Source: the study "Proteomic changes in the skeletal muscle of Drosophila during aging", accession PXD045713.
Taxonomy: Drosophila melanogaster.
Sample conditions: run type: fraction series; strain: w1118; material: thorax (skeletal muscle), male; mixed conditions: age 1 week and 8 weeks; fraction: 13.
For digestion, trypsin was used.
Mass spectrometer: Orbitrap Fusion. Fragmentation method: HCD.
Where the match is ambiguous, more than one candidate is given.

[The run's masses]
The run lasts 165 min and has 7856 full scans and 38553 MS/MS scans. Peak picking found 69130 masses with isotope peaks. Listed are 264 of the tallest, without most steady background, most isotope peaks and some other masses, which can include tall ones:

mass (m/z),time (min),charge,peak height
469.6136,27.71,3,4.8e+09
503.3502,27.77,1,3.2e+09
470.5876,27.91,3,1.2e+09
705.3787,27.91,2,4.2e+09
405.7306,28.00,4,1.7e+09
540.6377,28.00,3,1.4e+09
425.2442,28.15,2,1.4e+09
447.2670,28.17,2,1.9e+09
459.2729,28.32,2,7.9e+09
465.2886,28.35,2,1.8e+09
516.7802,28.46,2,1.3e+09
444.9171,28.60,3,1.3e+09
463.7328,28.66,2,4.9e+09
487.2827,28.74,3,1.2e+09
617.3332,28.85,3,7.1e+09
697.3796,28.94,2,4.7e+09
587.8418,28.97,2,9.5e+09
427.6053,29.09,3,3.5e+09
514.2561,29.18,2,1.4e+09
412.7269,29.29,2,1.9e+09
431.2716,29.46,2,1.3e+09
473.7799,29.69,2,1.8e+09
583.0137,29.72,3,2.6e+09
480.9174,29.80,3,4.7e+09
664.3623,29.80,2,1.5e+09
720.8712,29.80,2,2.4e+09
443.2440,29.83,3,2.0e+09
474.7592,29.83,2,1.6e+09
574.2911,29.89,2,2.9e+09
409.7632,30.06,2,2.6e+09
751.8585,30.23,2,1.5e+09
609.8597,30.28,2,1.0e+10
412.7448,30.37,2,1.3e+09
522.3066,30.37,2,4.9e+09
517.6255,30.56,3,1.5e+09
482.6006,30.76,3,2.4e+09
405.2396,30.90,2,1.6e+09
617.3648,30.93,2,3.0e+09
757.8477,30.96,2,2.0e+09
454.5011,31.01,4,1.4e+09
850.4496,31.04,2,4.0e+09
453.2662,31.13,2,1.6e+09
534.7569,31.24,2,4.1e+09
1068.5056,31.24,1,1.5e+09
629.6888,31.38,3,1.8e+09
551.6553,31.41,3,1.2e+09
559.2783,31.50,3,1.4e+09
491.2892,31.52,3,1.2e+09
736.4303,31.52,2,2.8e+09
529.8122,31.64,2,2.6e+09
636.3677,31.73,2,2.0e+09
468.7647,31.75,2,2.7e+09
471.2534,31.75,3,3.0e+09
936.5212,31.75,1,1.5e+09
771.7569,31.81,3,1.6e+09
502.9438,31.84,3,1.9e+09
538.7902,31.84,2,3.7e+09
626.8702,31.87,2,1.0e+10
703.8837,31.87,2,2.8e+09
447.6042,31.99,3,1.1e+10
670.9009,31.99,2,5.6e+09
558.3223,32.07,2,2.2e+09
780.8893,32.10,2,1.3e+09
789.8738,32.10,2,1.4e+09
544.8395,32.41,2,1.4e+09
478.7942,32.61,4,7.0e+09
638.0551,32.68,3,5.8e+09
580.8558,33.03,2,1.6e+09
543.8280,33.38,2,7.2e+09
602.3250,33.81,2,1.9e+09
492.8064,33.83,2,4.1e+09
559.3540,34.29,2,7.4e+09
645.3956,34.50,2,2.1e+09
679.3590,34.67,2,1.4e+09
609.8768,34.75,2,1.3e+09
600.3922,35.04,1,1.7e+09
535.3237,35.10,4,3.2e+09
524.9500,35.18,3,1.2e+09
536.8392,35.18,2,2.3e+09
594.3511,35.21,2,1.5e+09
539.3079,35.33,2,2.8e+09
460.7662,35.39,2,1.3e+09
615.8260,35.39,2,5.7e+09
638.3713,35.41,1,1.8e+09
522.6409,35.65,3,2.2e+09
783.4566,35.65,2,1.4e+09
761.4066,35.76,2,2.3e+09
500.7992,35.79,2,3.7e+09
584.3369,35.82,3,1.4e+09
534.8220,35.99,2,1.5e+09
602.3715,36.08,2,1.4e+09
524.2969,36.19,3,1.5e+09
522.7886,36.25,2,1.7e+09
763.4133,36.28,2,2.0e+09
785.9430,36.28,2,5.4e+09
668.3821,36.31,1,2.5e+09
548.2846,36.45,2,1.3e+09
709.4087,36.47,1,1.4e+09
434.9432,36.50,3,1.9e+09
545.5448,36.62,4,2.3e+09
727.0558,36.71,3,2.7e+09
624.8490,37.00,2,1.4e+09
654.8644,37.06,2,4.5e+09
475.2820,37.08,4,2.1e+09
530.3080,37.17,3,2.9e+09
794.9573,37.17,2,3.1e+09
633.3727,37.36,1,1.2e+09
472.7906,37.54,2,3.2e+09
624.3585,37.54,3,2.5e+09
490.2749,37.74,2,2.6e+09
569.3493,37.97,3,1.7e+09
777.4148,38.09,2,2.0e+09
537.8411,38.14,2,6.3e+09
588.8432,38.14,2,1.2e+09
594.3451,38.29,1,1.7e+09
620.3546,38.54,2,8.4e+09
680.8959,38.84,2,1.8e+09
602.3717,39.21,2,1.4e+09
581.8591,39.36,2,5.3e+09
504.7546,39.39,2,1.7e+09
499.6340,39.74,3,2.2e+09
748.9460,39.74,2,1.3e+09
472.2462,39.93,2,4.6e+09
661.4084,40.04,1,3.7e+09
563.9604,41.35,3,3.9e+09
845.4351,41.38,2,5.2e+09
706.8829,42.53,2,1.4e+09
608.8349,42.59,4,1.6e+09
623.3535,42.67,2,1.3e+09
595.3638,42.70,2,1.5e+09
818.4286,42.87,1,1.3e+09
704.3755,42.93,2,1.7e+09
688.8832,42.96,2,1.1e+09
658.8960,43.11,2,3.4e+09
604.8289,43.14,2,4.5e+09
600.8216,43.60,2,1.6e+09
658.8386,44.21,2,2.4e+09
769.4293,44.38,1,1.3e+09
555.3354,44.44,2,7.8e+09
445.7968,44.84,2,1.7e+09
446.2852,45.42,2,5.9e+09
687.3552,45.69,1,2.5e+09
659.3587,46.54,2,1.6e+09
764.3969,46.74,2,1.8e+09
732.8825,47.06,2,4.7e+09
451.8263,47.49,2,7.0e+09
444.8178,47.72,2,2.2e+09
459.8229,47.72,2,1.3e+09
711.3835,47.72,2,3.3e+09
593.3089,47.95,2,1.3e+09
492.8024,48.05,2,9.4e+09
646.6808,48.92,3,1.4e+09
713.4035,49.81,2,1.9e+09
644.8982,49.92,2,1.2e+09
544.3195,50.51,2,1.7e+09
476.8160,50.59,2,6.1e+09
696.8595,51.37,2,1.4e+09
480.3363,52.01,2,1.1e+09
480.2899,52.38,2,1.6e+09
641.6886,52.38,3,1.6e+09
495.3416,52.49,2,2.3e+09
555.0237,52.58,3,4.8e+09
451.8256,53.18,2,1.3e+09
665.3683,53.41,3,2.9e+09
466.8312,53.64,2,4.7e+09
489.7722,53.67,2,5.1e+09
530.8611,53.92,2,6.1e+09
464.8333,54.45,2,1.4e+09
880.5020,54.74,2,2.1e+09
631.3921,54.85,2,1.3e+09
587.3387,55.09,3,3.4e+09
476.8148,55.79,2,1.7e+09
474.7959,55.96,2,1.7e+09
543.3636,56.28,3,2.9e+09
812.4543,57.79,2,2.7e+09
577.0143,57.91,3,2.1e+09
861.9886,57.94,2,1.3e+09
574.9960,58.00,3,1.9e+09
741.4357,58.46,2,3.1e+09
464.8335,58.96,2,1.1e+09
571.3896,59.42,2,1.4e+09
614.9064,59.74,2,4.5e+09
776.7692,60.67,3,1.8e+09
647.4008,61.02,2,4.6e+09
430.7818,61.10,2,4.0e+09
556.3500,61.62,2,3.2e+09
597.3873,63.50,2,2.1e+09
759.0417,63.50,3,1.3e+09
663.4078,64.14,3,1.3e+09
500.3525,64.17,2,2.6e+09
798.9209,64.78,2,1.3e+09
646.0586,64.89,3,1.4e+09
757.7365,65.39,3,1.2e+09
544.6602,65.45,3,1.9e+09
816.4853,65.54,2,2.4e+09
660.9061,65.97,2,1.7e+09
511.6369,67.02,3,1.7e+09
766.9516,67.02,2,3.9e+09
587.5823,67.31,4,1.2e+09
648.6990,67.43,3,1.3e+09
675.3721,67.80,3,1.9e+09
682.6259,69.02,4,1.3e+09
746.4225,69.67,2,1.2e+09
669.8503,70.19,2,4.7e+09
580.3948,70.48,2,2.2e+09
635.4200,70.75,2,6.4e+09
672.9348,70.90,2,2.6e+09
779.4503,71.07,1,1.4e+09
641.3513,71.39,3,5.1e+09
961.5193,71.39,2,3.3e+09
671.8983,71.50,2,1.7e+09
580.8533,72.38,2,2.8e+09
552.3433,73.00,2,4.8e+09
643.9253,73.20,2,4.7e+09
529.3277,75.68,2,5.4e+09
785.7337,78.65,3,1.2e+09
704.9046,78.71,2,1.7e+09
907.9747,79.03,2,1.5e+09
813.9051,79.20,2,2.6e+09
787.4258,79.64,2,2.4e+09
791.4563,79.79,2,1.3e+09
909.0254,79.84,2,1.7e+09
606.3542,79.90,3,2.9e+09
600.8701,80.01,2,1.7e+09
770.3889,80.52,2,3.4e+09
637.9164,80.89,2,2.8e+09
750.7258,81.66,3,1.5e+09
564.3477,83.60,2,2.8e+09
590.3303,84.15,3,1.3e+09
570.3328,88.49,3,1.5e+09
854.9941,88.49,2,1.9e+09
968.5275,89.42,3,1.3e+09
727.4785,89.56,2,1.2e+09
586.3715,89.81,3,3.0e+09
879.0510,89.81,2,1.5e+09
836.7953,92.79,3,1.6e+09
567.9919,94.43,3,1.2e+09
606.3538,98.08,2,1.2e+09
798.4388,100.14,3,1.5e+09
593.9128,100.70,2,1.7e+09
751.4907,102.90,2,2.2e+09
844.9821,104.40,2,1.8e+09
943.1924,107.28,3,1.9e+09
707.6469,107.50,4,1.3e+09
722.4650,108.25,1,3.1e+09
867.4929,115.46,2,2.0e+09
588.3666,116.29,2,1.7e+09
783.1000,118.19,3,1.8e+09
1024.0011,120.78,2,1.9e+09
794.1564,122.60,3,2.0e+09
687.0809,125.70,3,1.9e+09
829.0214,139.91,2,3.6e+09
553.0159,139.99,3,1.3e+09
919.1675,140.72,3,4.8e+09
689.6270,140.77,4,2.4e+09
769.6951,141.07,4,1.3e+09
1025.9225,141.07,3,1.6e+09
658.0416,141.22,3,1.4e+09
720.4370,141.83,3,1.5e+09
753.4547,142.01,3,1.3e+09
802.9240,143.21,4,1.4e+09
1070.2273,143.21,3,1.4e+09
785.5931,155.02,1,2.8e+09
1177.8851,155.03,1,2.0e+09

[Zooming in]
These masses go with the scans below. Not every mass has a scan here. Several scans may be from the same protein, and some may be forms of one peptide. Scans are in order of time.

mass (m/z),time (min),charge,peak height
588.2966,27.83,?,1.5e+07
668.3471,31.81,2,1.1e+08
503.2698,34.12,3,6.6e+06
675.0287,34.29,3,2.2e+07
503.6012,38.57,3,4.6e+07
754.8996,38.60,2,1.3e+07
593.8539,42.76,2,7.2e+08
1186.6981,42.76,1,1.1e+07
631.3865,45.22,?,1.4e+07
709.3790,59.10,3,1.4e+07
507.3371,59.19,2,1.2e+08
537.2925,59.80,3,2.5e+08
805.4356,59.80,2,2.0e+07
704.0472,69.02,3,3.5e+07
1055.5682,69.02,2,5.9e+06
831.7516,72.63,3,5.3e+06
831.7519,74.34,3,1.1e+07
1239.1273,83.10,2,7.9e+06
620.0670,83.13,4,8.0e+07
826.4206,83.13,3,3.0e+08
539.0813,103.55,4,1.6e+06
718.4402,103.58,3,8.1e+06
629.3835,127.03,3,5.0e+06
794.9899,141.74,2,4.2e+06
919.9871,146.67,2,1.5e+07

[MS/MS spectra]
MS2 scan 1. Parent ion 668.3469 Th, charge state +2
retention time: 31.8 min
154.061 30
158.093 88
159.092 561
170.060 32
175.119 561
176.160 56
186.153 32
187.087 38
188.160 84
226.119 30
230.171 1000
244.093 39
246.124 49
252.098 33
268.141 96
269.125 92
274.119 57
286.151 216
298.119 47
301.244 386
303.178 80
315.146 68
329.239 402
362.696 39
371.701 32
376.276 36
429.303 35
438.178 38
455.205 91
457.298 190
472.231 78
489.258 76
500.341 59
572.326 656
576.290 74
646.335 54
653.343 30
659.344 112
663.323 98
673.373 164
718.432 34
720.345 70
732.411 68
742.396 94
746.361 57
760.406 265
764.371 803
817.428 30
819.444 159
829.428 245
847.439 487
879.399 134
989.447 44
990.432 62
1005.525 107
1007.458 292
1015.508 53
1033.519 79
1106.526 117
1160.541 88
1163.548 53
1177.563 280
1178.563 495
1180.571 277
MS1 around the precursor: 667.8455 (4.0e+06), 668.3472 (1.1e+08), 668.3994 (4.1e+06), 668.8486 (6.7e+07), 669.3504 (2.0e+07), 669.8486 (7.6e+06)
Fragment assignments:
y1 +R: 175.119
y2 +Q: 303.178
y3 +W: 489.258
y4 +S: 576.290
y5 +S: 663.323
y6 +T: 764.371
y7 +D: 879.399
y8 +Q: 1007.458
b1 +(+229.16)-V: 329.239
b2 +Q: 457.298
b3 +D: 572.326
b4 +T: 673.373
b5 +S: 760.406
b6 +S: 847.439
b7 +W: 1033.519
y1-NH3: 158.093
y2-NH3: 286.151
y3-NH3: 472.231
y6-H2O: 746.361
y8-H2O: 989.447
y8-NH3: 990.432
b5-H2O: 742.396
b6-H2O: 829.428
b7-H2O: 1015.508
a1: 301.244
a2: 429.303
a5: 732.411
a6: 819.444
a7: 1005.525
prec-H2O++: 659.344
internal QD: 244.093
internal SW-CO: 246.124
internal SW: 274.119
internal WQ: 315.146
immonium W: 159.092
whole tag: 230.171
Peptide: (+229.16)-VQDTSSWQR, probability 99%

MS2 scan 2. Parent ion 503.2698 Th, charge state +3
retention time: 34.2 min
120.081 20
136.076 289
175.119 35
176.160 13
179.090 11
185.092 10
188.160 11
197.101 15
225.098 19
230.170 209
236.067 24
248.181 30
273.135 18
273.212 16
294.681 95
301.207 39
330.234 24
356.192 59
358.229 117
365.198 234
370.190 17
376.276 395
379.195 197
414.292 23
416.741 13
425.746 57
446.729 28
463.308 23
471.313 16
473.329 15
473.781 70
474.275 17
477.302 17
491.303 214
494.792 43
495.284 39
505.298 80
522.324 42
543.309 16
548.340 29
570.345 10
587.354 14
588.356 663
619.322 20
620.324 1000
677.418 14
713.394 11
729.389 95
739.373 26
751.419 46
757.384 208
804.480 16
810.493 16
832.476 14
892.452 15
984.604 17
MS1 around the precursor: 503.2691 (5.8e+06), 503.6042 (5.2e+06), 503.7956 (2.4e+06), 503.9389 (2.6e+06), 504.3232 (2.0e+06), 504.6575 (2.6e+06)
Fragment assignments:
y1 +K(+229.16): 376.276
y2 +D: 491.303
y3 +P: 588.356
y3++: 294.681
y4 +Y: 751.419
b1 +(+229.16)-Q: 358.229
b2 +F: 505.298
b3 +D: 620.324
b4 +H: 757.384
b4++: 379.195
y2-NH3: 474.275
y3-H2O: 570.345
b4-H2O: 739.373
b4-H2O++: 370.190
a1: 330.234
a2: 477.302
a4: 729.389
immonium F: 120.081
immonium Y: 136.076
whole tag: 230.170
Peptide: (+229.16)-QFDHYPDK(+229.16), probability 99%

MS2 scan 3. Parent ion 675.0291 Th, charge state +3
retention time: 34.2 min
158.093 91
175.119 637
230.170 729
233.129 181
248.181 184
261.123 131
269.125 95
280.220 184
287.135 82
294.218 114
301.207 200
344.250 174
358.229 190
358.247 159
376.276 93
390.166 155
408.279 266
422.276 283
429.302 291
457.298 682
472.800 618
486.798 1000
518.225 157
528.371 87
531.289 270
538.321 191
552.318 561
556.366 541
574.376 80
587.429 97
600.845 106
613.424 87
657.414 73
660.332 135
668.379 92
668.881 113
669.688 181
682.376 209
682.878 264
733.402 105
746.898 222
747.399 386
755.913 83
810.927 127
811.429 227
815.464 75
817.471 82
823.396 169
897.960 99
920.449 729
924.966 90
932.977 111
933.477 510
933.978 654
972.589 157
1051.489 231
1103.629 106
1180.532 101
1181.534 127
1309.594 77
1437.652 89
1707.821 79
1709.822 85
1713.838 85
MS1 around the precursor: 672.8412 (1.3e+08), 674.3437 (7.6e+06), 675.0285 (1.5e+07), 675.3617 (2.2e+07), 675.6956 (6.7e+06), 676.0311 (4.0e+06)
Fragment assignments:
y1 +R: 175.119
y4 +QVE: 531.289
y5 +E: 660.332
y6 +Y: 823.396
y7 +P: 920.449
y8 +M: 1051.489
y9 +E: 1180.532
b1 +(+229.16)-K(+229.16): 587.429
b1++: 294.218
b2++ +Q: 358.247
b3++ +Q: 422.276
b4 +E: 972.589
b4++: 486.798
b5 +M: 1103.629
b5++: 552.318
b6++ +P: 600.845
b7++ +Y: 682.376
b8++ +E: 746.898
b9++ +Q: 810.927
y1-NH3: 158.093
y2-NH3: 287.135
internal PYE: 390.166
internal PYEQ: 518.225
whole tag: 230.170
b7++ isotope: 682.878
b8++ isotope: 747.399
b9++ isotope: 811.429
y9 isotope: 1181.534
Peptide: (+229.16)-K(+229.16)QQEMPYEQVER, probability 99%

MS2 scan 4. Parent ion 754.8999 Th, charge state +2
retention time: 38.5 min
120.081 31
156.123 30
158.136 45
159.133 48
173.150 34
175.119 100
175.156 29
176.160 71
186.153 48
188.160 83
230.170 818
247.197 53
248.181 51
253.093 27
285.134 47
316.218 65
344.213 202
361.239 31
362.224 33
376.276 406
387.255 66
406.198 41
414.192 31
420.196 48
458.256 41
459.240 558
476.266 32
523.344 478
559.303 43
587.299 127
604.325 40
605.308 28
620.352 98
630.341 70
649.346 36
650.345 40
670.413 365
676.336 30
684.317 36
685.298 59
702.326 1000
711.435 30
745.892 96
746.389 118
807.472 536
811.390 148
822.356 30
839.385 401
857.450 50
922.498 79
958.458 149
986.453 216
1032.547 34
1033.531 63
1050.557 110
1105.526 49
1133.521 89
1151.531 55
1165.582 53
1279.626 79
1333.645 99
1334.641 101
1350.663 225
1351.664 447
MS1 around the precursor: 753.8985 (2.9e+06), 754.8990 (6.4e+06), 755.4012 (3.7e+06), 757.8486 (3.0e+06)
Fragment assignments:
y1 +K(+229.16): 376.276
y2 +F: 523.344
y3 +F: 670.413
y4 +H: 807.472
y5 +D: 922.498
y6 +Q: 1050.557
y7 +D: 1165.582
b1 +(+229.16)-N: 344.213
b2 +D: 459.240
b3 +Q: 587.299
b4 +D: 702.326
b5 +H: 839.385
b5++: 420.196
b6 +F: 986.453
b7 +F: 1133.521
y6-H2O: 1032.547
y6-NH3: 1033.531
b4-H2O: 684.317
b4-NH3: 685.298
b5-NH3: 822.356
a1: 316.218
a3: 559.303
a5: 811.390
a6: 958.458
a7: 1105.526
prec-H2O++: 745.892
prec-NH3++: 746.389
internal DH: 253.093
internal HF: 285.134
immonium F: 120.081
whole tag: 230.170
Peptide: (+229.16)-NDQDHFFK(+229.16), probability 99%

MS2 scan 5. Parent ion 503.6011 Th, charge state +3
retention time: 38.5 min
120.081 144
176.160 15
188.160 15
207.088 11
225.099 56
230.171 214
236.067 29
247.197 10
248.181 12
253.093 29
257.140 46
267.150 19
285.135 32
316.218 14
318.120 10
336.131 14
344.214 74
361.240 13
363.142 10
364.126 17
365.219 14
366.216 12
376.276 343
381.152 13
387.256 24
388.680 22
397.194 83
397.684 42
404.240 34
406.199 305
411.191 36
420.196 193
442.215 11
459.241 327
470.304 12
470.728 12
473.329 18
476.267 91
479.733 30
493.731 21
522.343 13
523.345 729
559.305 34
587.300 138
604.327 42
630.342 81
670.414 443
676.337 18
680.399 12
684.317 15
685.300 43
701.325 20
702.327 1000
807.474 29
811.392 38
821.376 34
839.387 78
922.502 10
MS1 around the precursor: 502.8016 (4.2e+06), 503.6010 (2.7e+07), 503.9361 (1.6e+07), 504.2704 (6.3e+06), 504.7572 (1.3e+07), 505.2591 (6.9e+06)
The same neutral mass as scan 4, in a different charge state and at about the same time. Shared peaks include scan 4's b4, b5, b5++, y1, y2, y3, y4 and y5.
Fragment assignments:
y1 +K(+229.16): 376.276
y2 +F: 523.345
y3 +F: 670.414
y4 +H: 807.474
y4++: 404.240
y5 +D: 922.502
b1 +(+229.16)-N: 344.214
b2 +D: 459.241
b3 +Q: 587.300
b4 +D: 702.327
b5 +H: 839.387
b5++: 420.196
b6++ +F: 493.731
b2-NH3: 442.215
b4-H2O: 684.317
b4-NH3: 685.300
b5-H2O: 821.376
b5-H2O++: 411.191
a1: 316.218
a3: 559.305
a5: 811.392
internal DH-CO: 225.099
internal DH: 253.093
internal HF-CO: 257.140
internal HF: 285.135
internal QDH: 381.152
immonium F: 120.081
whole tag: 230.171
Peptide: (+229.16)-NDQDHFFK(+229.16), probability 99%

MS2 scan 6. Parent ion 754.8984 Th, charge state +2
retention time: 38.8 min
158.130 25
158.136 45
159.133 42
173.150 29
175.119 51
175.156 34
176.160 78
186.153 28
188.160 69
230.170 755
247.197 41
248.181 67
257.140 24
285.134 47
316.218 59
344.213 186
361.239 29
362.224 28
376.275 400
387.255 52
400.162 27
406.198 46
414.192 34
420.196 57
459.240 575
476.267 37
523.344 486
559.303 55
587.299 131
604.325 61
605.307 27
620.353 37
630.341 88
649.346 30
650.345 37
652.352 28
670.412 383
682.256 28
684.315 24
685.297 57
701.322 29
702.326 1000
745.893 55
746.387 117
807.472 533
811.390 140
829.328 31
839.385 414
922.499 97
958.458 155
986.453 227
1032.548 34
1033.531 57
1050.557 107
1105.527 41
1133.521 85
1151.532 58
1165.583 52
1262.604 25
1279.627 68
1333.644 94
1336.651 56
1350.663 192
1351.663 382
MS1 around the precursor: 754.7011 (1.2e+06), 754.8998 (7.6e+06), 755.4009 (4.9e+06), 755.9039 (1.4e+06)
The same neutral mass as scan 5, in a different charge state and at about the same time. The peaks in common include that scan's b4, b5, b5++, y1, y2, y3, y4 and y5.
Fragment assignments:
y1 +K(+229.16): 376.275
y2 +F: 523.344
y3 +F: 670.412
y4 +H: 807.472
y5 +D: 922.499
y6 +Q: 1050.557
y7 +D: 1165.583
b1 +(+229.16)-N: 344.213
b2 +D: 459.240
b3 +Q: 587.299
b4 +D: 702.326
b5 +H: 839.385
b5++: 420.196
b6 +F: 986.453
b7 +F: 1133.521
y6-H2O: 1032.548
y6-NH3: 1033.531
b4-H2O: 684.315
b4-NH3: 685.297
a1: 316.218
a3: 559.303
a5: 811.390
a6: 958.458
a7: 1105.527
prec-H2O++: 745.893
prec-NH3++: 746.387
internal HF-CO: 257.140
internal HF: 285.134
internal DHF: 400.162
whole tag: 230.170
Peptide: (+229.16)-NDQDHFFK(+229.16), probability 99%

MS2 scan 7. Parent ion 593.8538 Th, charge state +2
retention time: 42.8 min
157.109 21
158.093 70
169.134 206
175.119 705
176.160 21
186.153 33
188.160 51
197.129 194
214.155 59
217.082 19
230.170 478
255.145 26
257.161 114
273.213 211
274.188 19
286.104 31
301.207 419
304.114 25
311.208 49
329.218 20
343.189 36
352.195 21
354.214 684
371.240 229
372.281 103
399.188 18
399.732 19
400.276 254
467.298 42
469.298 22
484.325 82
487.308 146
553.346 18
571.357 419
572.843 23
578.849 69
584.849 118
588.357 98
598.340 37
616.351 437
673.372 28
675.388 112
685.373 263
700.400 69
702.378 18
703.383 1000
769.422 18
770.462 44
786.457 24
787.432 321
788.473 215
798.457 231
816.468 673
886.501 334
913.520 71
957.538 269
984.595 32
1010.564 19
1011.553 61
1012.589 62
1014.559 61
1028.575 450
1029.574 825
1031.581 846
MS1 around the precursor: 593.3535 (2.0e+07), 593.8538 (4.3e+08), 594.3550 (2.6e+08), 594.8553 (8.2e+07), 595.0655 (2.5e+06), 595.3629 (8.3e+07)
Fragment assignments:
y1 +R: 175.119
y2 +V: 274.188
y3 +P: 371.240
y4 +L: 484.325
y5 +S: 571.357
y6 +E: 700.400
y7 +S: 787.432
y8 +V: 886.501
b1 +(+229.16)-A: 301.207
b2 +V: 400.276
b3 +S: 487.308
b4 +E: 616.351
b5 +S: 703.383
b6 +L: 816.468
b7 +P: 913.520
b8 +V: 1012.589
y1-H2O: 157.109
y1-NH3: 158.093
y2-NH3: 257.161
y3-NH3: 354.214
y4-NH3: 467.298
y5-H2O: 553.346
y7-H2O: 769.422
b3-H2O: 469.298
b4-H2O: 598.340
b5-H2O: 685.373
b6-H2O: 798.457
a1: 273.213
a2: 372.281
a4: 588.357
a5: 675.388
a6: 788.473
a8: 984.595
prec-H2O++: 584.849
internal PV-CO: 169.134
internal PV: 197.129
internal SE: 217.082
internal SES-H2O: 286.104
internal SES: 304.114
whole tag: 230.170
Peptide: (+229.16)-AVSESLPVR, probability 99%

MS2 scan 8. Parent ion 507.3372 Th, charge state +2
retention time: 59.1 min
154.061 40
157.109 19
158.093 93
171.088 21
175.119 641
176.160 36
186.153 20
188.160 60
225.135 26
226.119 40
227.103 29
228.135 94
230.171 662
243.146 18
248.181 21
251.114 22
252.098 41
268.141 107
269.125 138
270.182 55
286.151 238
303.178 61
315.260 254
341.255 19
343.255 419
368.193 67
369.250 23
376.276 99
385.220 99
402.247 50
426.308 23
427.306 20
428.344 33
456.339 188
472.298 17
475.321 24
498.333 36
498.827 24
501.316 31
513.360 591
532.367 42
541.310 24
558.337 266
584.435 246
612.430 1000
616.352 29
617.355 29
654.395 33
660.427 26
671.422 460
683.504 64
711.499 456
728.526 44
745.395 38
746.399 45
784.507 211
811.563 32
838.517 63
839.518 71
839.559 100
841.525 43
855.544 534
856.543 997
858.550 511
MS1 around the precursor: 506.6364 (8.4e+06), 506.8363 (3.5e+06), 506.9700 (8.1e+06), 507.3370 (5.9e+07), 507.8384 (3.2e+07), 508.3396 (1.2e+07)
Fragment assignments:
y1 +R: 175.119
y2 +Q: 303.178
y3 +V: 402.247
y4 +V: 501.316
y5 +G: 558.337
y6 +L: 671.422
b1 +(+229.16)-L: 343.255
b2 +L: 456.339
b3 +G: 513.360
b4 +V: 612.430
b5 +V: 711.499
b6 +Q: 839.559
y1-H2O: 157.109
y1-NH3: 158.093
y2-NH3: 286.151
y3-NH3: 385.220
y5-NH3: 541.310
y6-NH3: 654.395
a1: 315.260
a2: 428.344
a4: 584.435
a5: 683.504
a6: 811.563
prec-H2O++: 498.333
prec-NH3++: 498.827
internal VQ: 228.135
internal LGV: 270.182
internal LGVV: 369.250
whole tag: 230.171
Peptide: (+229.16)-LLGVVQR, probability 99%

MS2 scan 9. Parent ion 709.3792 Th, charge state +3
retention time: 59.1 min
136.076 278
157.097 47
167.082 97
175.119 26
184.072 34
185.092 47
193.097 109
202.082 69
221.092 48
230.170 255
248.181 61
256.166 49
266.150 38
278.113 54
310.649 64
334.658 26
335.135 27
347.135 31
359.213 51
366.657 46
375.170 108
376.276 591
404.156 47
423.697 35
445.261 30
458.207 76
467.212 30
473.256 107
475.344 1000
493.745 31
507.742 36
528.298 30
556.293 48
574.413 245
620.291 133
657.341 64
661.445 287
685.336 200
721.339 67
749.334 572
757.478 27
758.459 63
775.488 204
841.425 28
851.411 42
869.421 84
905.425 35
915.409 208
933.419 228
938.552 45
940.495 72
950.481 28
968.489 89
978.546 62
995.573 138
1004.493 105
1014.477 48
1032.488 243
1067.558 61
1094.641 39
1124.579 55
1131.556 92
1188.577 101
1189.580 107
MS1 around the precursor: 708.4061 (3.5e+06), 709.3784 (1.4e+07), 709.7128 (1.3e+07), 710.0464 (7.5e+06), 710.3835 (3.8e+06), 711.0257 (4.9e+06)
Fragment assignments:
y1 +K(+229.16): 376.276
y2 +V: 475.344
y3 +V: 574.413
y4 +S: 661.445
y5 +N: 775.488
y6 +Y: 938.552
y7 +G: 995.573
y8 +V: 1094.641
b1 +(+229.16)-E: 359.213
b2 +N: 473.256
b3 +M(+15.99): 620.291
b4 +E: 749.334
b6 +PS: 933.419
b7 +V: 1032.488
b8 +V: 1131.556
b9 +G: 1188.577
y5-H2O: 757.478
y5-NH3: 758.459
y7-NH3: 978.546
b3-CH4SO: 556.293
b4-CH4SO: 685.336
b6-CH4SO: 869.421
b6-H2O: 915.409
b7-CH4SO: 968.489
b7-H2O: 1014.477
b8-CH4SO: 1067.558
b9-CH4SO: 1124.579
a2: 445.261
a4: 721.339
a6: 905.425
a7: 1004.493
internal VG: 157.097
internal PS-H2O: 167.082
internal NS-H2O: 184.072
internal PS: 185.092
internal GY-CO: 193.097
internal NS: 202.082
internal GY: 221.092
internal VVG: 256.166
internal YN: 278.113
internal GYN: 335.135
immonium Y: 136.076
whole tag: 230.170
b9 isotope: 1189.580
Peptide: (+229.16)-ENM(+15.99)EPSVVGYNSVVK(+229.16), probability 99%

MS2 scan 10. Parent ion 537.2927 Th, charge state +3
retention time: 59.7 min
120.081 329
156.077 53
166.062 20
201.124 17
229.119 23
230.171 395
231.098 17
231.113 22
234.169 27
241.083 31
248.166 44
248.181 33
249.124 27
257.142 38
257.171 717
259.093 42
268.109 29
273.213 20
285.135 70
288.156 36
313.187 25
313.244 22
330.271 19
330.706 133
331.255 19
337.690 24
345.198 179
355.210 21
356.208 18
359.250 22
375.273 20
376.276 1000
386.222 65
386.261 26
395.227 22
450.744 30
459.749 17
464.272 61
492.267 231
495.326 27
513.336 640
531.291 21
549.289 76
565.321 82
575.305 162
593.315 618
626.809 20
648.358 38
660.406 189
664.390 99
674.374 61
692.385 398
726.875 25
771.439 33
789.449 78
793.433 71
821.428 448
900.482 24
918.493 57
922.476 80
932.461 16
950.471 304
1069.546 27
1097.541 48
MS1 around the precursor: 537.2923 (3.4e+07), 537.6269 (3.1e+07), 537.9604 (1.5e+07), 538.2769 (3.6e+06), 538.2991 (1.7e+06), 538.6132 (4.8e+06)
Fragment assignments:
y1 +K(+229.16): 376.276
y2 +H: 513.336
y2++: 257.171
y3 +F: 660.406
y3++: 330.706
y4 +E: 789.449
y4++: 395.227
y5 +E: 918.493
y5++: 459.749
b1 +(+229.16)-D: 345.198
b2 +F: 492.267
b3 +T: 593.315
b4 +V: 692.385
b5 +E: 821.428
b6 +E: 950.471
b7 +F: 1097.541
y1-NH3: 359.250
y2-H2O: 495.326
y4-H2O: 771.439
y4-H2O++: 386.222
y5-H2O: 900.482
y5-H2O++: 450.744
b3-H2O: 575.305
b4-H2O: 674.374
b6-H2O: 932.461
a2: 464.272
a3: 565.321
a4: 664.390
a5: 793.433
a6: 922.476
a7: 1069.546
prec-H2O+++: 531.291
internal TV: 201.124
internal VE: 229.119
internal EE-CO: 231.098
internal FT-H2O: 231.113
internal EE-H2O: 241.083
internal FT: 249.124
internal FH-CO: 257.142
internal EE: 259.093
internal FH: 285.135
immonium F: 120.081
whole tag: 230.171
Peptide: (+229.16)-DFTVEEFHK(+229.16), probability 99%

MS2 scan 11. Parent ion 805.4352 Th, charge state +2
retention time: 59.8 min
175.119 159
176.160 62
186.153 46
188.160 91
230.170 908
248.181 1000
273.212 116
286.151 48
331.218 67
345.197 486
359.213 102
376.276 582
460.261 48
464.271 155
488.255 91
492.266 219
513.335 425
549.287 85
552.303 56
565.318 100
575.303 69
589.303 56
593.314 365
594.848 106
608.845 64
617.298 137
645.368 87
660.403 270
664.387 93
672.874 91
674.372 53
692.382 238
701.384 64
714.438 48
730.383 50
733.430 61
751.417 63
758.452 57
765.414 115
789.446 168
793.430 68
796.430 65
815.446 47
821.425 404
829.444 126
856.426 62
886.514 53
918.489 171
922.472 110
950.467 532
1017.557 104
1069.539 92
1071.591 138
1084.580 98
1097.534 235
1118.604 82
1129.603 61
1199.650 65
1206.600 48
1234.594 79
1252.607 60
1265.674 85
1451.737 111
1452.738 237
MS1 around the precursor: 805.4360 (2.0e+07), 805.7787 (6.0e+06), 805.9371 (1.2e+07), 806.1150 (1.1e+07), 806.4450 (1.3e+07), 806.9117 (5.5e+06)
The same neutral mass as scan 10, at another charge and at about the same time. Shared peaks include scan 10's b5, b6, b7, y1, y2, y3, y4 and y5.
Fragment assignments:
y1 +K(+229.16): 376.276
y2 +H: 513.335
y3 +F: 660.403
y4 +E: 789.446
y5 +E: 918.489
y6 +V: 1017.557
y7 +T: 1118.604
y8 +F: 1265.674
b1 +(+229.16)-D: 345.197
b2 +F: 492.266
b3 +T: 593.314
b4 +V: 692.382
b5 +E: 821.425
b6 +E: 950.467
b7 +F: 1097.534
b8 +H: 1234.594
b3-H2O: 575.303
b4-H2O: 674.372
a2: 464.271
a3: 565.318
a4: 664.387
a5: 793.430
a6: 922.472
a7: 1069.539
a8: 1206.600
prec-H2O++: 796.430
whole tag: 230.170
Peptide: (+229.16)-DFTVEEFHK(+229.16), probability 99%

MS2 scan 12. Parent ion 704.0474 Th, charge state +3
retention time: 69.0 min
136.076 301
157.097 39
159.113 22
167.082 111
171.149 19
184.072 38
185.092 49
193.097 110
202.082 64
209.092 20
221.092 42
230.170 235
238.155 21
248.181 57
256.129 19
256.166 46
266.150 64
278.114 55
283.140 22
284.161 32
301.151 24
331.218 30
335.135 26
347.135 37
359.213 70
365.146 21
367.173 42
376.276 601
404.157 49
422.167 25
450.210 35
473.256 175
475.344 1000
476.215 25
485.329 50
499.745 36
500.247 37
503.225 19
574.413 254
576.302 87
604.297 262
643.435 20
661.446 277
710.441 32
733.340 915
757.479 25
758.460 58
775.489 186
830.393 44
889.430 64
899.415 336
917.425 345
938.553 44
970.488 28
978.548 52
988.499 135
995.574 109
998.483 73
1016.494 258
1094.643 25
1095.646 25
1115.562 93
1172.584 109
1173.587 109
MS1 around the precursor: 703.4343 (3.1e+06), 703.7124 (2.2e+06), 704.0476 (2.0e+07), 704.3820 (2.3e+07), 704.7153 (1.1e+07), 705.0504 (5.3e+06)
Against scan 9, this peptide measures about 16.00 Da lighter. The peaks in common include that scan's y1, y2, y3, y4, y5, y6, y7 and y8. Shifted by that mass: scan 9's b3 to 604.297, b4 to 733.340, b6 to 917.425, b7 to 1016.494, b8 to 1115.562.
Fragment assignments:
y1 +K(+229.16): 376.276
y2 +V: 475.344
y3 +V: 574.413
y4 +S: 661.446
y5 +N: 775.489
y6 +Y: 938.553
y7 +G: 995.574
y8 +V: 1094.643
b1 +(+229.16)-E: 359.213
b2 +N: 473.256
b3 +M: 604.297
b4 +E: 733.340
b5 +P: 830.393
b6 +S: 917.425
b7 +V: 1016.494
b8 +V: 1115.562
b9 +G: 1172.584
y4-H2O: 643.435
y5-H2O: 757.479
y5-NH3: 758.460
y7-NH3: 978.548
b6-H2O: 899.415
b7-H2O: 998.483
a1: 331.218
a3: 576.302
a6: 889.430
a7: 988.499
internal VG: 157.097
internal PS-H2O: 167.082
internal NS-H2O: 184.072
internal PS: 185.092
internal GY-CO: 193.097
internal NS: 202.082
internal GY: 221.092
internal VVG: 256.166
internal PSV-H2O: 266.150
internal YN: 278.114
internal NSV-H2O: 283.140
internal PSV: 284.161
internal NSV: 301.151
internal GYN: 335.135
internal YNS-H2O: 347.135
internal YNS: 365.146
internal GYNS: 422.167
immonium Y: 136.076
whole tag: 230.170
y8 isotope: 1095.646
b9 isotope: 1173.587
Peptide: (+229.16)-ENMEPSVVGYNSVVK(+229.16), probability 99%

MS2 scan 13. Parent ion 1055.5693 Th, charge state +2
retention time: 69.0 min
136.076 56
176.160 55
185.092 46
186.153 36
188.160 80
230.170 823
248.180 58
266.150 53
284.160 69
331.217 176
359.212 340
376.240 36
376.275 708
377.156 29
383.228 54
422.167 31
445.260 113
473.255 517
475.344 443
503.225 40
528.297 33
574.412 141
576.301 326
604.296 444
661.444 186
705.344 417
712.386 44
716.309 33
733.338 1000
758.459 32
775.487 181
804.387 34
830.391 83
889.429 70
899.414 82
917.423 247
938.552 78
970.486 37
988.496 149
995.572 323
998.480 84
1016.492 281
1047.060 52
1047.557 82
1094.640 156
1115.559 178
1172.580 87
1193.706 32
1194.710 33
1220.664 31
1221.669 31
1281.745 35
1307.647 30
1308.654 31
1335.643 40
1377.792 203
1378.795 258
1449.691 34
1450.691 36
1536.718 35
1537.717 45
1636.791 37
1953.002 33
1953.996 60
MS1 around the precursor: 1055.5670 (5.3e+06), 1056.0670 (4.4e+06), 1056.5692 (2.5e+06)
Same neutral mass as scan 12, in a different charge state and at about the same time. The peaks in common include that scan's y1, y2, y3, y4, y5, y6, y7 and y8.
Fragment assignments:
y1 +K(+229.16): 376.275
y2 +V: 475.344
y3 +V: 574.412
y4 +S: 661.444
y5 +N: 775.487
y6 +Y: 938.552
y7 +G: 995.572
y8 +V: 1094.640
y9 +V: 1193.706
y11 +PS: 1377.792
b1 +(+229.16)-E: 359.212
b2 +N: 473.255
b3 +M: 604.296
b4 +E: 733.338
b5 +P: 830.391
b6 +S: 917.423
b7 +V: 1016.492
b8 +V: 1115.559
b9 +G: 1172.580
b10 +Y: 1335.643
b11 +N: 1449.691
b12 +S: 1536.718
y5-NH3: 758.459
b4-NH3: 716.309
b6-H2O: 899.414
b7-H2O: 998.480
a1: 331.217
a2: 445.260
a3: 576.301
a4: 705.344
a6: 889.429
a7: 988.496
a10: 1307.647
prec-NH3++: 1047.060
internal PS: 185.092
internal PSV-H2O: 266.150
internal PSV: 284.160
internal PSVV: 383.228
internal GYNS: 422.167
immonium Y: 136.076
whole tag: 230.170
prec-NH3++ isotope: 1047.557
y9 isotope: 1194.710
a10 isotope: 1308.654
y11 isotope: 1378.795
b11 isotope: 1450.691
b12 isotope: 1537.717
Peptide: (+229.16)-ENMEPSVVGYNSVVK(+229.16), probability 99%

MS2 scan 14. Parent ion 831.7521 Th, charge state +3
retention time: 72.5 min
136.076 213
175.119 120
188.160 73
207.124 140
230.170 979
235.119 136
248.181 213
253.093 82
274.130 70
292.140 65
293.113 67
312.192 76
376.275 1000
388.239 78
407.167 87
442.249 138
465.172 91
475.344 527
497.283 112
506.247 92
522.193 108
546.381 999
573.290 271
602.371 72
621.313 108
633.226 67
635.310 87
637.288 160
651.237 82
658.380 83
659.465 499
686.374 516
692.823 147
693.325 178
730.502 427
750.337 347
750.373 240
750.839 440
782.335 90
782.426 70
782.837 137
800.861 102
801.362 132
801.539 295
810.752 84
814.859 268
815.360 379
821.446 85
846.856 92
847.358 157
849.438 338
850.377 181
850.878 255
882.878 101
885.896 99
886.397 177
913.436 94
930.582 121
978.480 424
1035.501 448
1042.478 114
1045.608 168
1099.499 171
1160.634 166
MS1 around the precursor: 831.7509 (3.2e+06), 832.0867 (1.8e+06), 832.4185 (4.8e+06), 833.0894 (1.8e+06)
Fragment assignments:
y1 +K(+229.16): 376.275
y2 +V: 475.344
y3 +A: 546.381
y4 +I: 659.465
y5 +A: 730.502
y6 +A: 801.539
y7 +E: 930.582
y8 +D: 1045.608
y9 +D: 1160.634
b2 +(+229.16)-M(+15.99)E: 506.247
b3 +M: 637.288
b4 +L: 750.373
b5 +Y: 913.436
b6 +E: 1042.478
b7 +G: 1099.499
b11++: 782.335
b12++ +E: 846.856
b2-CH4SO: 442.249
b3-CH4SO: 573.290
b4-CH4SO: 686.374
b5-CH4SO: 849.438
b6-CH4SO: 978.480
b7-CH4SO: 1035.501
internal GPH: 292.140
internal GPHD: 407.167
internal PHDD: 465.172
immonium Y: 136.076
whole tag: 230.170
b11++ isotope: 782.837
b12++ isotope: 847.358
Peptide: (+229.16)-M(+15.99)EMLYEGPHDDEAAIAVK(+229.16), probability 95%

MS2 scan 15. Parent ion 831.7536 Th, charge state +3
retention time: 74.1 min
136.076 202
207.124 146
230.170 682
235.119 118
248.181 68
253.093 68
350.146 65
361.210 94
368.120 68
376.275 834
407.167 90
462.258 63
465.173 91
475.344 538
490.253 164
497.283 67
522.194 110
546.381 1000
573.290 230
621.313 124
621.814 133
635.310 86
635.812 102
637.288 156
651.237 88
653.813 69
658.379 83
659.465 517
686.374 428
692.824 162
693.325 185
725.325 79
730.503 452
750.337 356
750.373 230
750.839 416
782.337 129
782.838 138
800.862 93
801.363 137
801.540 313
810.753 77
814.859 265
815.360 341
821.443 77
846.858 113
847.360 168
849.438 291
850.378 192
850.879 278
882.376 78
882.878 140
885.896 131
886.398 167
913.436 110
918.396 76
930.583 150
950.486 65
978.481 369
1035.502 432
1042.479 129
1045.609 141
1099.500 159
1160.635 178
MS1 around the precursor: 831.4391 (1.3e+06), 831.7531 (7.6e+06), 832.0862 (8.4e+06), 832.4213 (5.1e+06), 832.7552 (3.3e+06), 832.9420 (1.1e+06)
Same precursor as scan 14, but 2 min later. A modification may sit on another residue here, which would move the fragments between the two sites. Recurring here: that scan's y2, y3, y4, y5, y6, y7, y8 and y9.
Fragment assignments:
y1 +K(+229.16): 376.275
y2 +V: 475.344
y3 +A: 546.381
y4 +I: 659.465
y5 +A: 730.503
y6 +A: 801.540
y7 +E: 930.583
y8 +D: 1045.609
y9 +D: 1160.635
b1 +(+229.16)-M: 361.210
b2 +E: 490.253
b3 +M(+15.99): 637.288
b4 +L: 750.373
b5 +Y: 913.436
b6 +E: 1042.479
b7 +G: 1099.500
b11++: 782.337
b12++ +E: 846.858
b13++ +A: 882.376
b3-CH4SO: 573.290
b4-CH4SO: 686.374
b5-CH4SO: 849.438
b6-CH4SO: 978.481
b7-CH4SO: 1035.502
a2: 462.258
internal PH-CO: 207.124
internal PH: 235.119
internal HD: 253.093
internal PHD: 350.146
internal HDD: 368.120
internal GPHD: 407.167
internal PHDD: 465.173
immonium Y: 136.076
whole tag: 230.170
b11++ isotope: 782.838
b12++ isotope: 847.360
b13++ isotope: 882.878
Peptide: (+229.16)-MEM(+15.99)LYEGPHDDEAAIAVK(+229.16), probability 99%

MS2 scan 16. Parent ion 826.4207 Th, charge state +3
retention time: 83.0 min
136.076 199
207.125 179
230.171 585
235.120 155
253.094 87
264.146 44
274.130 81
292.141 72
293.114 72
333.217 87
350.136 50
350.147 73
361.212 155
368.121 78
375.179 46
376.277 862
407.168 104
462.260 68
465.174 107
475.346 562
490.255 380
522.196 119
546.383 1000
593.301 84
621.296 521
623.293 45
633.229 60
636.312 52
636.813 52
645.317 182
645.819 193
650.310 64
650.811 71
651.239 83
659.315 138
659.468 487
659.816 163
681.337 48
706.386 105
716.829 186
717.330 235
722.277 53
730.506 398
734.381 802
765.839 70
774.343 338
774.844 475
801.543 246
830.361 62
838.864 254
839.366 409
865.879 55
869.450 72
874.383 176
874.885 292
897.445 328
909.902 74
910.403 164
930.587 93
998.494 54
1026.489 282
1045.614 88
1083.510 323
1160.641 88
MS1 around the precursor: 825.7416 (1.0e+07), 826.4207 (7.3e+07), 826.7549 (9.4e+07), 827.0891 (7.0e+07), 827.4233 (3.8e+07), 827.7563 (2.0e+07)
Compared with scan 14, this peptide measures about 15.99 Da lighter. Shared peaks include scan 14's y2, y3, y4, y5, y6, y7, y8 and y9. Shifted by that mass: scan 14's b2 to 490.255, b3 to 621.296, b4 to 734.381, b5 to 897.445, b6 to 1026.489.
Fragment assignments:
y1 +K(+229.16): 376.277
y2 +V: 475.346
y3 +A: 546.383
y4 +I: 659.468
y5 +A: 730.506
y6 +A: 801.543
y7 +E: 930.587
y8 +D: 1045.614
y9 +D: 1160.641
b1 +(+229.16)-M: 361.212
b2 +E: 490.255
b3 +M: 621.296
b4 +L: 734.381
b5 +Y: 897.445
b6 +E: 1026.489
b7 +G: 1083.510
b9++ +PH: 659.315
b10++ +D: 716.829
b11++ +D: 774.343
b12++ +E: 838.864
b13++ +A: 874.383
b14++ +A: 909.902
b9-H2O++: 650.310
a1: 333.217
a2: 462.260
a3: 593.301
a4: 706.386
a5: 869.450
a6: 998.494
internal PH-CO: 207.125
internal PH: 235.120
internal HD: 253.094
internal GPH: 292.141
internal YE: 293.114
internal YEG: 350.136
internal PHD: 350.147
internal HDD: 368.121
internal GPHD: 407.168
internal PHDD: 465.174
immonium Y: 136.076
whole tag: 230.171
b9-H2O++ isotope: 650.811
b9++ isotope: 659.816
b10++ isotope: 717.330
b11++ isotope: 774.844
b12++ isotope: 839.366
b13++ isotope: 874.885
Peptide: (+229.16)-MEMLYEGPHDDEAAIAVK(+229.16), probability 99%

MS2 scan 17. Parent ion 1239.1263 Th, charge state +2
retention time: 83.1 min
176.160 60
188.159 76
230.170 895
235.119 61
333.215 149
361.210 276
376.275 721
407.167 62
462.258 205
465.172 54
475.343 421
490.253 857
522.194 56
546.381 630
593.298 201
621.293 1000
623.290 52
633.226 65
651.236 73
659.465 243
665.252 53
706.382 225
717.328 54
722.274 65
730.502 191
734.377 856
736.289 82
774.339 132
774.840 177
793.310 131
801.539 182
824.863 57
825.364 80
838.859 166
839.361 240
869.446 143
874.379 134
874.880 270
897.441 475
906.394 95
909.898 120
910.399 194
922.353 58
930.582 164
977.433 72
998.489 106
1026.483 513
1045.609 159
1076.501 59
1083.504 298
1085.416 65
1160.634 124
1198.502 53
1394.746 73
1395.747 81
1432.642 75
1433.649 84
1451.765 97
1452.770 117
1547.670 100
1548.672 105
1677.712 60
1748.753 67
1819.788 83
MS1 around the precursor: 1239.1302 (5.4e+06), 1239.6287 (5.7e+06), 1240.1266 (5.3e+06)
Same neutral mass as scan 16, in a different charge state and at about the same time. The peaks in common include that scan's y2, y3, y4, y5, y6, y7, y8 and y9.
Fragment assignments:
y1 +K(+229.16): 376.275
y2 +V: 475.343
y3 +A: 546.381
y4 +I: 659.465
y5 +A: 730.502
y6 +A: 801.539
y7 +E: 930.582
y8 +D: 1045.609
y9 +D: 1160.634
y11 +PH: 1394.746
y12 +G: 1451.765
b1 +(+229.16)-M: 361.210
b2 +E: 490.253
b3 +M: 621.293
b4 +L: 734.377
b5 +Y: 897.441
b6 +E: 1026.483
b7 +G: 1083.504
b10 +PHD: 1432.642
b11 +D: 1547.670
b11++: 774.339
b12++ +E: 838.859
b13++ +A: 874.379
b14++ +A: 909.898
a1: 333.215
a2: 462.258
a3: 593.298
a4: 706.382
a5: 869.446
a6: 998.489
internal PH: 235.119
internal GPHD: 407.167
internal PHDD: 465.172
internal PHDDEA: 665.252
whole tag: 230.170
b11++ isotope: 774.840
b12++ isotope: 839.361
b13++ isotope: 874.880
b14++ isotope: 910.399
y11 isotope: 1395.747
b10 isotope: 1433.649
y12 isotope: 1452.770
b11 isotope: 1548.672
Peptide: (+229.16)-MEMLYEGPHDDEAAIAVK(+229.16), probability 99%

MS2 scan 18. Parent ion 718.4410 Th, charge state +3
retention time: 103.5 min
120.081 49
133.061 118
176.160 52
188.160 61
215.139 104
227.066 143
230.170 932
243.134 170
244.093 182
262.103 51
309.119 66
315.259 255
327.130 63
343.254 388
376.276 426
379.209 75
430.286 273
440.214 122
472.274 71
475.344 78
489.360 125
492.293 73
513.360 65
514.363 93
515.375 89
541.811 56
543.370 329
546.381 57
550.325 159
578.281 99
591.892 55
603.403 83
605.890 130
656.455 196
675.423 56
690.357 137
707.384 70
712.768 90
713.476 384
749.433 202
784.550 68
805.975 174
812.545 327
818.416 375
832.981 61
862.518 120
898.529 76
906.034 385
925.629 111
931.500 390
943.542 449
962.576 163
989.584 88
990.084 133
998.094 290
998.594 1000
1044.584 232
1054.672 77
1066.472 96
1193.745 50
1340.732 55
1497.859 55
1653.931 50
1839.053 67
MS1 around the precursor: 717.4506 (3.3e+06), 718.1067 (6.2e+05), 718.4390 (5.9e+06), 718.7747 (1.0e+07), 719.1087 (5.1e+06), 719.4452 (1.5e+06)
Fragment assignments:
y1 +K(+229.16): 376.276
y2 +L: 489.360
y3 +N: 603.403
y6 +PEN: 943.542
y6++: 472.274
y7++ +R: 550.325
y11: 1497.859
y11++: 749.433
y12++ +I: 805.975
y13++ +L: 862.518
y14++ +S: 906.034
b1 +(+229.16)-L: 343.254
b2 +S: 430.286
b3 +L: 543.370
b4 +I: 656.455
b5 +G: 713.476
b6 +V: 812.545
b7 +I: 925.629
b8 +E: 1054.672
b9++ +R: 605.890
b13++: 832.981
y7-NH3++: 541.811
b9-NH3: 1193.745
a1: 315.259
a3: 515.375
a6: 784.550
prec-NH3+++: 712.768
internal IE-CO: 215.139
internal IE: 243.134
internal EN: 244.093
whole tag: 230.170
Peptide: (+229.16)-LSLIGVIERPENNLK(+229.16), probability 99%

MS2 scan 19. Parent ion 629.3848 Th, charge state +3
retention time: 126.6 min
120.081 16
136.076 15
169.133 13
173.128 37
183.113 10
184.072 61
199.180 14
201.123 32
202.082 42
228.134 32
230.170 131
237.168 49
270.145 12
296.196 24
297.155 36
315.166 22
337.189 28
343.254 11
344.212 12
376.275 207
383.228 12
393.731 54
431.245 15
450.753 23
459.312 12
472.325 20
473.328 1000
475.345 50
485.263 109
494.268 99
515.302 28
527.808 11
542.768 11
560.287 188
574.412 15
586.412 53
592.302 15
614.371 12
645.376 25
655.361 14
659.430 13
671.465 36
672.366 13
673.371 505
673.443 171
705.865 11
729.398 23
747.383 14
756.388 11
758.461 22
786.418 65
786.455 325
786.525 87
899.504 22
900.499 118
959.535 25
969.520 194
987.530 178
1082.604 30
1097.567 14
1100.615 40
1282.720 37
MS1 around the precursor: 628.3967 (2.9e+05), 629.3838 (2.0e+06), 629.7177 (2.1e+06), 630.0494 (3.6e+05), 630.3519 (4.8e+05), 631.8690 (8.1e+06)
Fragment assignments:
y1 +K(+229.16): 376.275
y2 +P: 473.328
y2++: 237.168
y3 +L: 586.412
y4 +S: 673.443
y5 +L: 786.525
b1 +(+229.16)-N: 344.212
b2 +S: 431.245
b3 +E: 560.287
b4 +L: 673.371
b5 +I: 786.455
b6 +N: 900.499
b7 +S: 987.530
b8 +L: 1100.615
b4-H2O: 655.361
b7-H2O: 969.520
b8-H2O: 1082.604
b10-H2O: 1282.720
a4: 645.376
a5: 758.461
a7: 959.535
internal SL-CO: 173.128
internal SL-H2O: 183.113
internal NS-H2O: 184.072
internal SL: 201.123
internal NS: 202.082
internal IN: 228.134
internal INS-H2O: 297.155
internal INS: 315.166
whole tag: 230.170
Peptide: (+229.16)-NSELINSLLSLPK(+229.16), probability 99%

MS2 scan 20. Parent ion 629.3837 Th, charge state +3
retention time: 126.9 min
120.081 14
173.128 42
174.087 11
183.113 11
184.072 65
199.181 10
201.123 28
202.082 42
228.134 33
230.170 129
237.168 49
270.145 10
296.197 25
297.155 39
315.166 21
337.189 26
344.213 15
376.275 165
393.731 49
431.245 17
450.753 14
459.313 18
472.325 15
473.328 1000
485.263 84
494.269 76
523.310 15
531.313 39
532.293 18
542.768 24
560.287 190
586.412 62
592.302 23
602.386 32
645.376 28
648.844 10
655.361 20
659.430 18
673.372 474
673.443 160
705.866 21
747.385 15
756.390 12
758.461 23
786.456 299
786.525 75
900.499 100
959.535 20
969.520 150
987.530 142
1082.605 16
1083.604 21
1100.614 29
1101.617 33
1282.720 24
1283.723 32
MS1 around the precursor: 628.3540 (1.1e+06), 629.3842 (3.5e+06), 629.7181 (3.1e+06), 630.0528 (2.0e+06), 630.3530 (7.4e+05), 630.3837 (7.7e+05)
The same precursor as scan 19 and at about the same time. The peaks in common include that scan's b7, b8, y1, y2, y2++, y3, y4 and y5.
Fragment assignments:
y1 +K(+229.16): 376.275
y2 +P: 473.328
y2++: 237.168
y3 +L: 586.412
y4 +S: 673.443
y5 +L: 786.525
b1 +(+229.16)-N: 344.213
b2 +S: 431.245
b3 +E: 560.287
b4 +L: 673.372
b5 +I: 786.456
b6 +N: 900.499
b7 +S: 987.530
b8 +L: 1100.614
b4-H2O: 655.361
b7-H2O: 969.520
b8-H2O: 1082.605
b10-H2O: 1282.720
a3: 532.293
a4: 645.376
a5: 758.461
a7: 959.535
internal SL-CO: 173.128
internal NS-CO: 174.087
internal SL-H2O: 183.113
internal NS-H2O: 184.072
internal SL: 201.123
internal NS: 202.082
internal IN: 228.134
internal INS-H2O: 297.155
internal INS: 315.166
whole tag: 230.170
b8-H2O isotope: 1083.604
b8 isotope: 1101.617
b10-H2O isotope: 1283.723
Peptide: (+229.16)-NSELINSLLSLPK(+229.16), probability 99%

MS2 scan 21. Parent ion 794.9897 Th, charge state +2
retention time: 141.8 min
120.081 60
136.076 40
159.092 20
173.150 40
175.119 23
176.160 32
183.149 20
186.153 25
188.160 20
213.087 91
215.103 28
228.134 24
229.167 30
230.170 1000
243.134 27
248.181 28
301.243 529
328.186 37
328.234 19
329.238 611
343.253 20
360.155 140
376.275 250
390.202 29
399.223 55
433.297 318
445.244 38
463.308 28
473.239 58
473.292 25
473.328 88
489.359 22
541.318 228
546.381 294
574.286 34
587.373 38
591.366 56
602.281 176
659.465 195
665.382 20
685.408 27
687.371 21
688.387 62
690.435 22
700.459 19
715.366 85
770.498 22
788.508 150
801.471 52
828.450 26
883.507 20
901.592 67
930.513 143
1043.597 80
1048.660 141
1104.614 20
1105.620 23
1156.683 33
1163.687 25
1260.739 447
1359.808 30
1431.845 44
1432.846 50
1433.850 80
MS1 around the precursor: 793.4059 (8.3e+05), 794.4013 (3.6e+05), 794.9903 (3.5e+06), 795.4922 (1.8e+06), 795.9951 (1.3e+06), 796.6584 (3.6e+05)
Fragment assignments:
y1 +K(+229.16): 376.275
y2 +G: 433.297
y3 +L: 546.381
y4 +I: 659.465
y5 +E: 788.508
y6 +L: 901.592
y7 +F: 1048.660
y8 +D: 1163.687
y9 +P: 1260.739
b1 +(+229.16)-V: 329.238
b3 +PD: 541.318
b4 +F: 688.387
b5 +L: 801.471
b6 +E: 930.513
b7 +I: 1043.597
b8 +L: 1156.683
y5-H2O: 770.498
a1: 301.243
internal PD: 213.087
internal LE: 243.134
internal PDF: 360.155
internal FLE: 390.202
internal PDFL: 473.239
internal PDFLE: 602.281
internal PDFLEI: 715.366
immonium F: 120.081
whole tag: 230.170
Peptide: (+229.16)-VPDFLEILGK(+229.16), probability 99%

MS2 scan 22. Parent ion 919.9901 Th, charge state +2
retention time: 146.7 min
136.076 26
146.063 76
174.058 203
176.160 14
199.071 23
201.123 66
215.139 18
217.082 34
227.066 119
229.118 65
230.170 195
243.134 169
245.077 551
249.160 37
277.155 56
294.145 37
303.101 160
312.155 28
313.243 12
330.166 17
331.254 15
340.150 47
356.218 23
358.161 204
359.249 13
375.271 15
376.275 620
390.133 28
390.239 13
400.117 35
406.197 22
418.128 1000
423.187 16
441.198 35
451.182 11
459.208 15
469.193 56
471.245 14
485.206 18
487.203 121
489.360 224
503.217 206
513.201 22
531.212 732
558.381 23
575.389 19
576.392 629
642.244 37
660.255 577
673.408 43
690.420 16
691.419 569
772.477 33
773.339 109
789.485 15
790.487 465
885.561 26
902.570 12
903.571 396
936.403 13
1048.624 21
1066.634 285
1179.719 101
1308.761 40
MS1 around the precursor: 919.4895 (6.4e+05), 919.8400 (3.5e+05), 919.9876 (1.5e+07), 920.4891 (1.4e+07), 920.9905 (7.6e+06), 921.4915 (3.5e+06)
Fragment assignments:
y1 +K(+229.16): 376.275
y2 +L: 489.360
y3 +S: 576.392
y4 +D: 691.419
y5 +V: 790.487
y6 +L: 903.571
y7 +Y: 1066.634
y8 +L: 1179.719
y9 +E: 1308.761
b1 +(+42.01)-M: 174.058
b2 +E: 303.101
b3 +D: 418.128
b4 +L: 531.212
b5 +E: 660.255
b6 +L: 773.339
b7 +Y: 936.403
y1-NH3: 359.249
y3-H2O: 558.381
y4-H2O: 673.408
y5-H2O: 772.477
y6-H2O: 885.561
y7-H2O: 1048.624
b3-H2O: 400.117
b4-H2O: 513.201
b5-H2O: 642.244
a1: 146.063
a3: 390.133
a4: 503.217
internal SL: 201.123
internal LE-CO: 215.139
internal ED-CO: 217.082
internal ED-H2O: 227.066
internal DL: 229.118
internal LE: 243.134
internal ED: 245.077
internal LY-CO: 249.160
internal LY: 277.155
internal EDL-H2O: 340.150
internal LEL: 356.218
internal EDL: 358.161
internal LYL: 390.239
internal ELY: 406.197
internal DLEL: 471.245
internal EDLE: 487.203
immonium Y: 136.076
whole tag: 230.170
Peptide: (+42.01)-MEDLELYLVDSLK(+229.16), probability 99%

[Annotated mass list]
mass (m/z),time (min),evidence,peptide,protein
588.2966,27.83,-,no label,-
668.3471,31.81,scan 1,(+229.16)-VQDTSSWQR,Tig
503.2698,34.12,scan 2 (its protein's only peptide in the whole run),(+229.16)-QFDHYPDK(+229.16),idc (rests on one peptide)
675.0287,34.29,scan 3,(+229.16)-K(+229.16)QQEMPYEQVER,Tig
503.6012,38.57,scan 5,(+229.16)-NDQDHFFK(+229.16),Tig
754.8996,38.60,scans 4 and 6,(+229.16)-NDQDHFFK(+229.16),Tig
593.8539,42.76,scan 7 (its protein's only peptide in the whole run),(+229.16)-AVSESLPVR,CG45078 (rests on one peptide)
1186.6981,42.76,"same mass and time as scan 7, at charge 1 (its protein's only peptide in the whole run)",(+229.16)-AVSESLPVR,CG45078 (rests on one peptide)
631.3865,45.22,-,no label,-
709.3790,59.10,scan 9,(+229.16)-ENM(+15.99)EPSVVGYNSVVK(+229.16),Tig
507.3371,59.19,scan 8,(+229.16)-LLGVVQR,Tig
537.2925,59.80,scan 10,(+229.16)-DFTVEEFHK(+229.16),Tig
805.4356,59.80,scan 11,(+229.16)-DFTVEEFHK(+229.16),Tig
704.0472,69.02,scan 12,(+229.16)-ENMEPSVVGYNSVVK(+229.16),Tig
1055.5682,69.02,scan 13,(+229.16)-ENMEPSVVGYNSVVK(+229.16),Tig
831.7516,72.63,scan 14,(+229.16)-M(+15.99)EMLYEGPHDDEAAIAVK(+229.16),eEF2
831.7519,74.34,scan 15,(+229.16)-MEM(+15.99)LYEGPHDDEAAIAVK(+229.16),eEF2
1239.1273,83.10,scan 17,(+229.16)-MEMLYEGPHDDEAAIAVK(+229.16),eEF2
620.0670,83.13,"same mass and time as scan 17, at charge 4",(+229.16)-MEMLYEGPHDDEAAIAVK(+229.16),eEF2
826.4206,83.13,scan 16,(+229.16)-MEMLYEGPHDDEAAIAVK(+229.16),eEF2
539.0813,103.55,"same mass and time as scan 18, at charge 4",(+229.16)-LSLIGVIERPENNLK(+229.16),Tig
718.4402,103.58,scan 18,(+229.16)-LSLIGVIERPENNLK(+229.16),Tig
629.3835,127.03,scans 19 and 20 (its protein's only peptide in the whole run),(+229.16)-NSELINSLLSLPK(+229.16),Pdf (rests on one peptide)
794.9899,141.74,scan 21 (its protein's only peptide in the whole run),(+229.16)-VPDFLEILGK(+229.16),CG17633 (rests on one peptide)
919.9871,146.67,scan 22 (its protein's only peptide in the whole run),(+42.01)-MEDLELYLVDSLK(+229.16),SD08037p (Q960C1) (rests on one peptide)

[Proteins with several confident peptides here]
- Scans 1, 3, 4, 5, 6, 8, 9, 10, 11, 12, 13 and 18: 7 peptides of Tiggrin (Tig, Q9VMD9). These scans cover residues 238-252, 355-361, 391-399, 739-746, 944-952, 1381-1392 and 1500-1514 of its 2188 residues.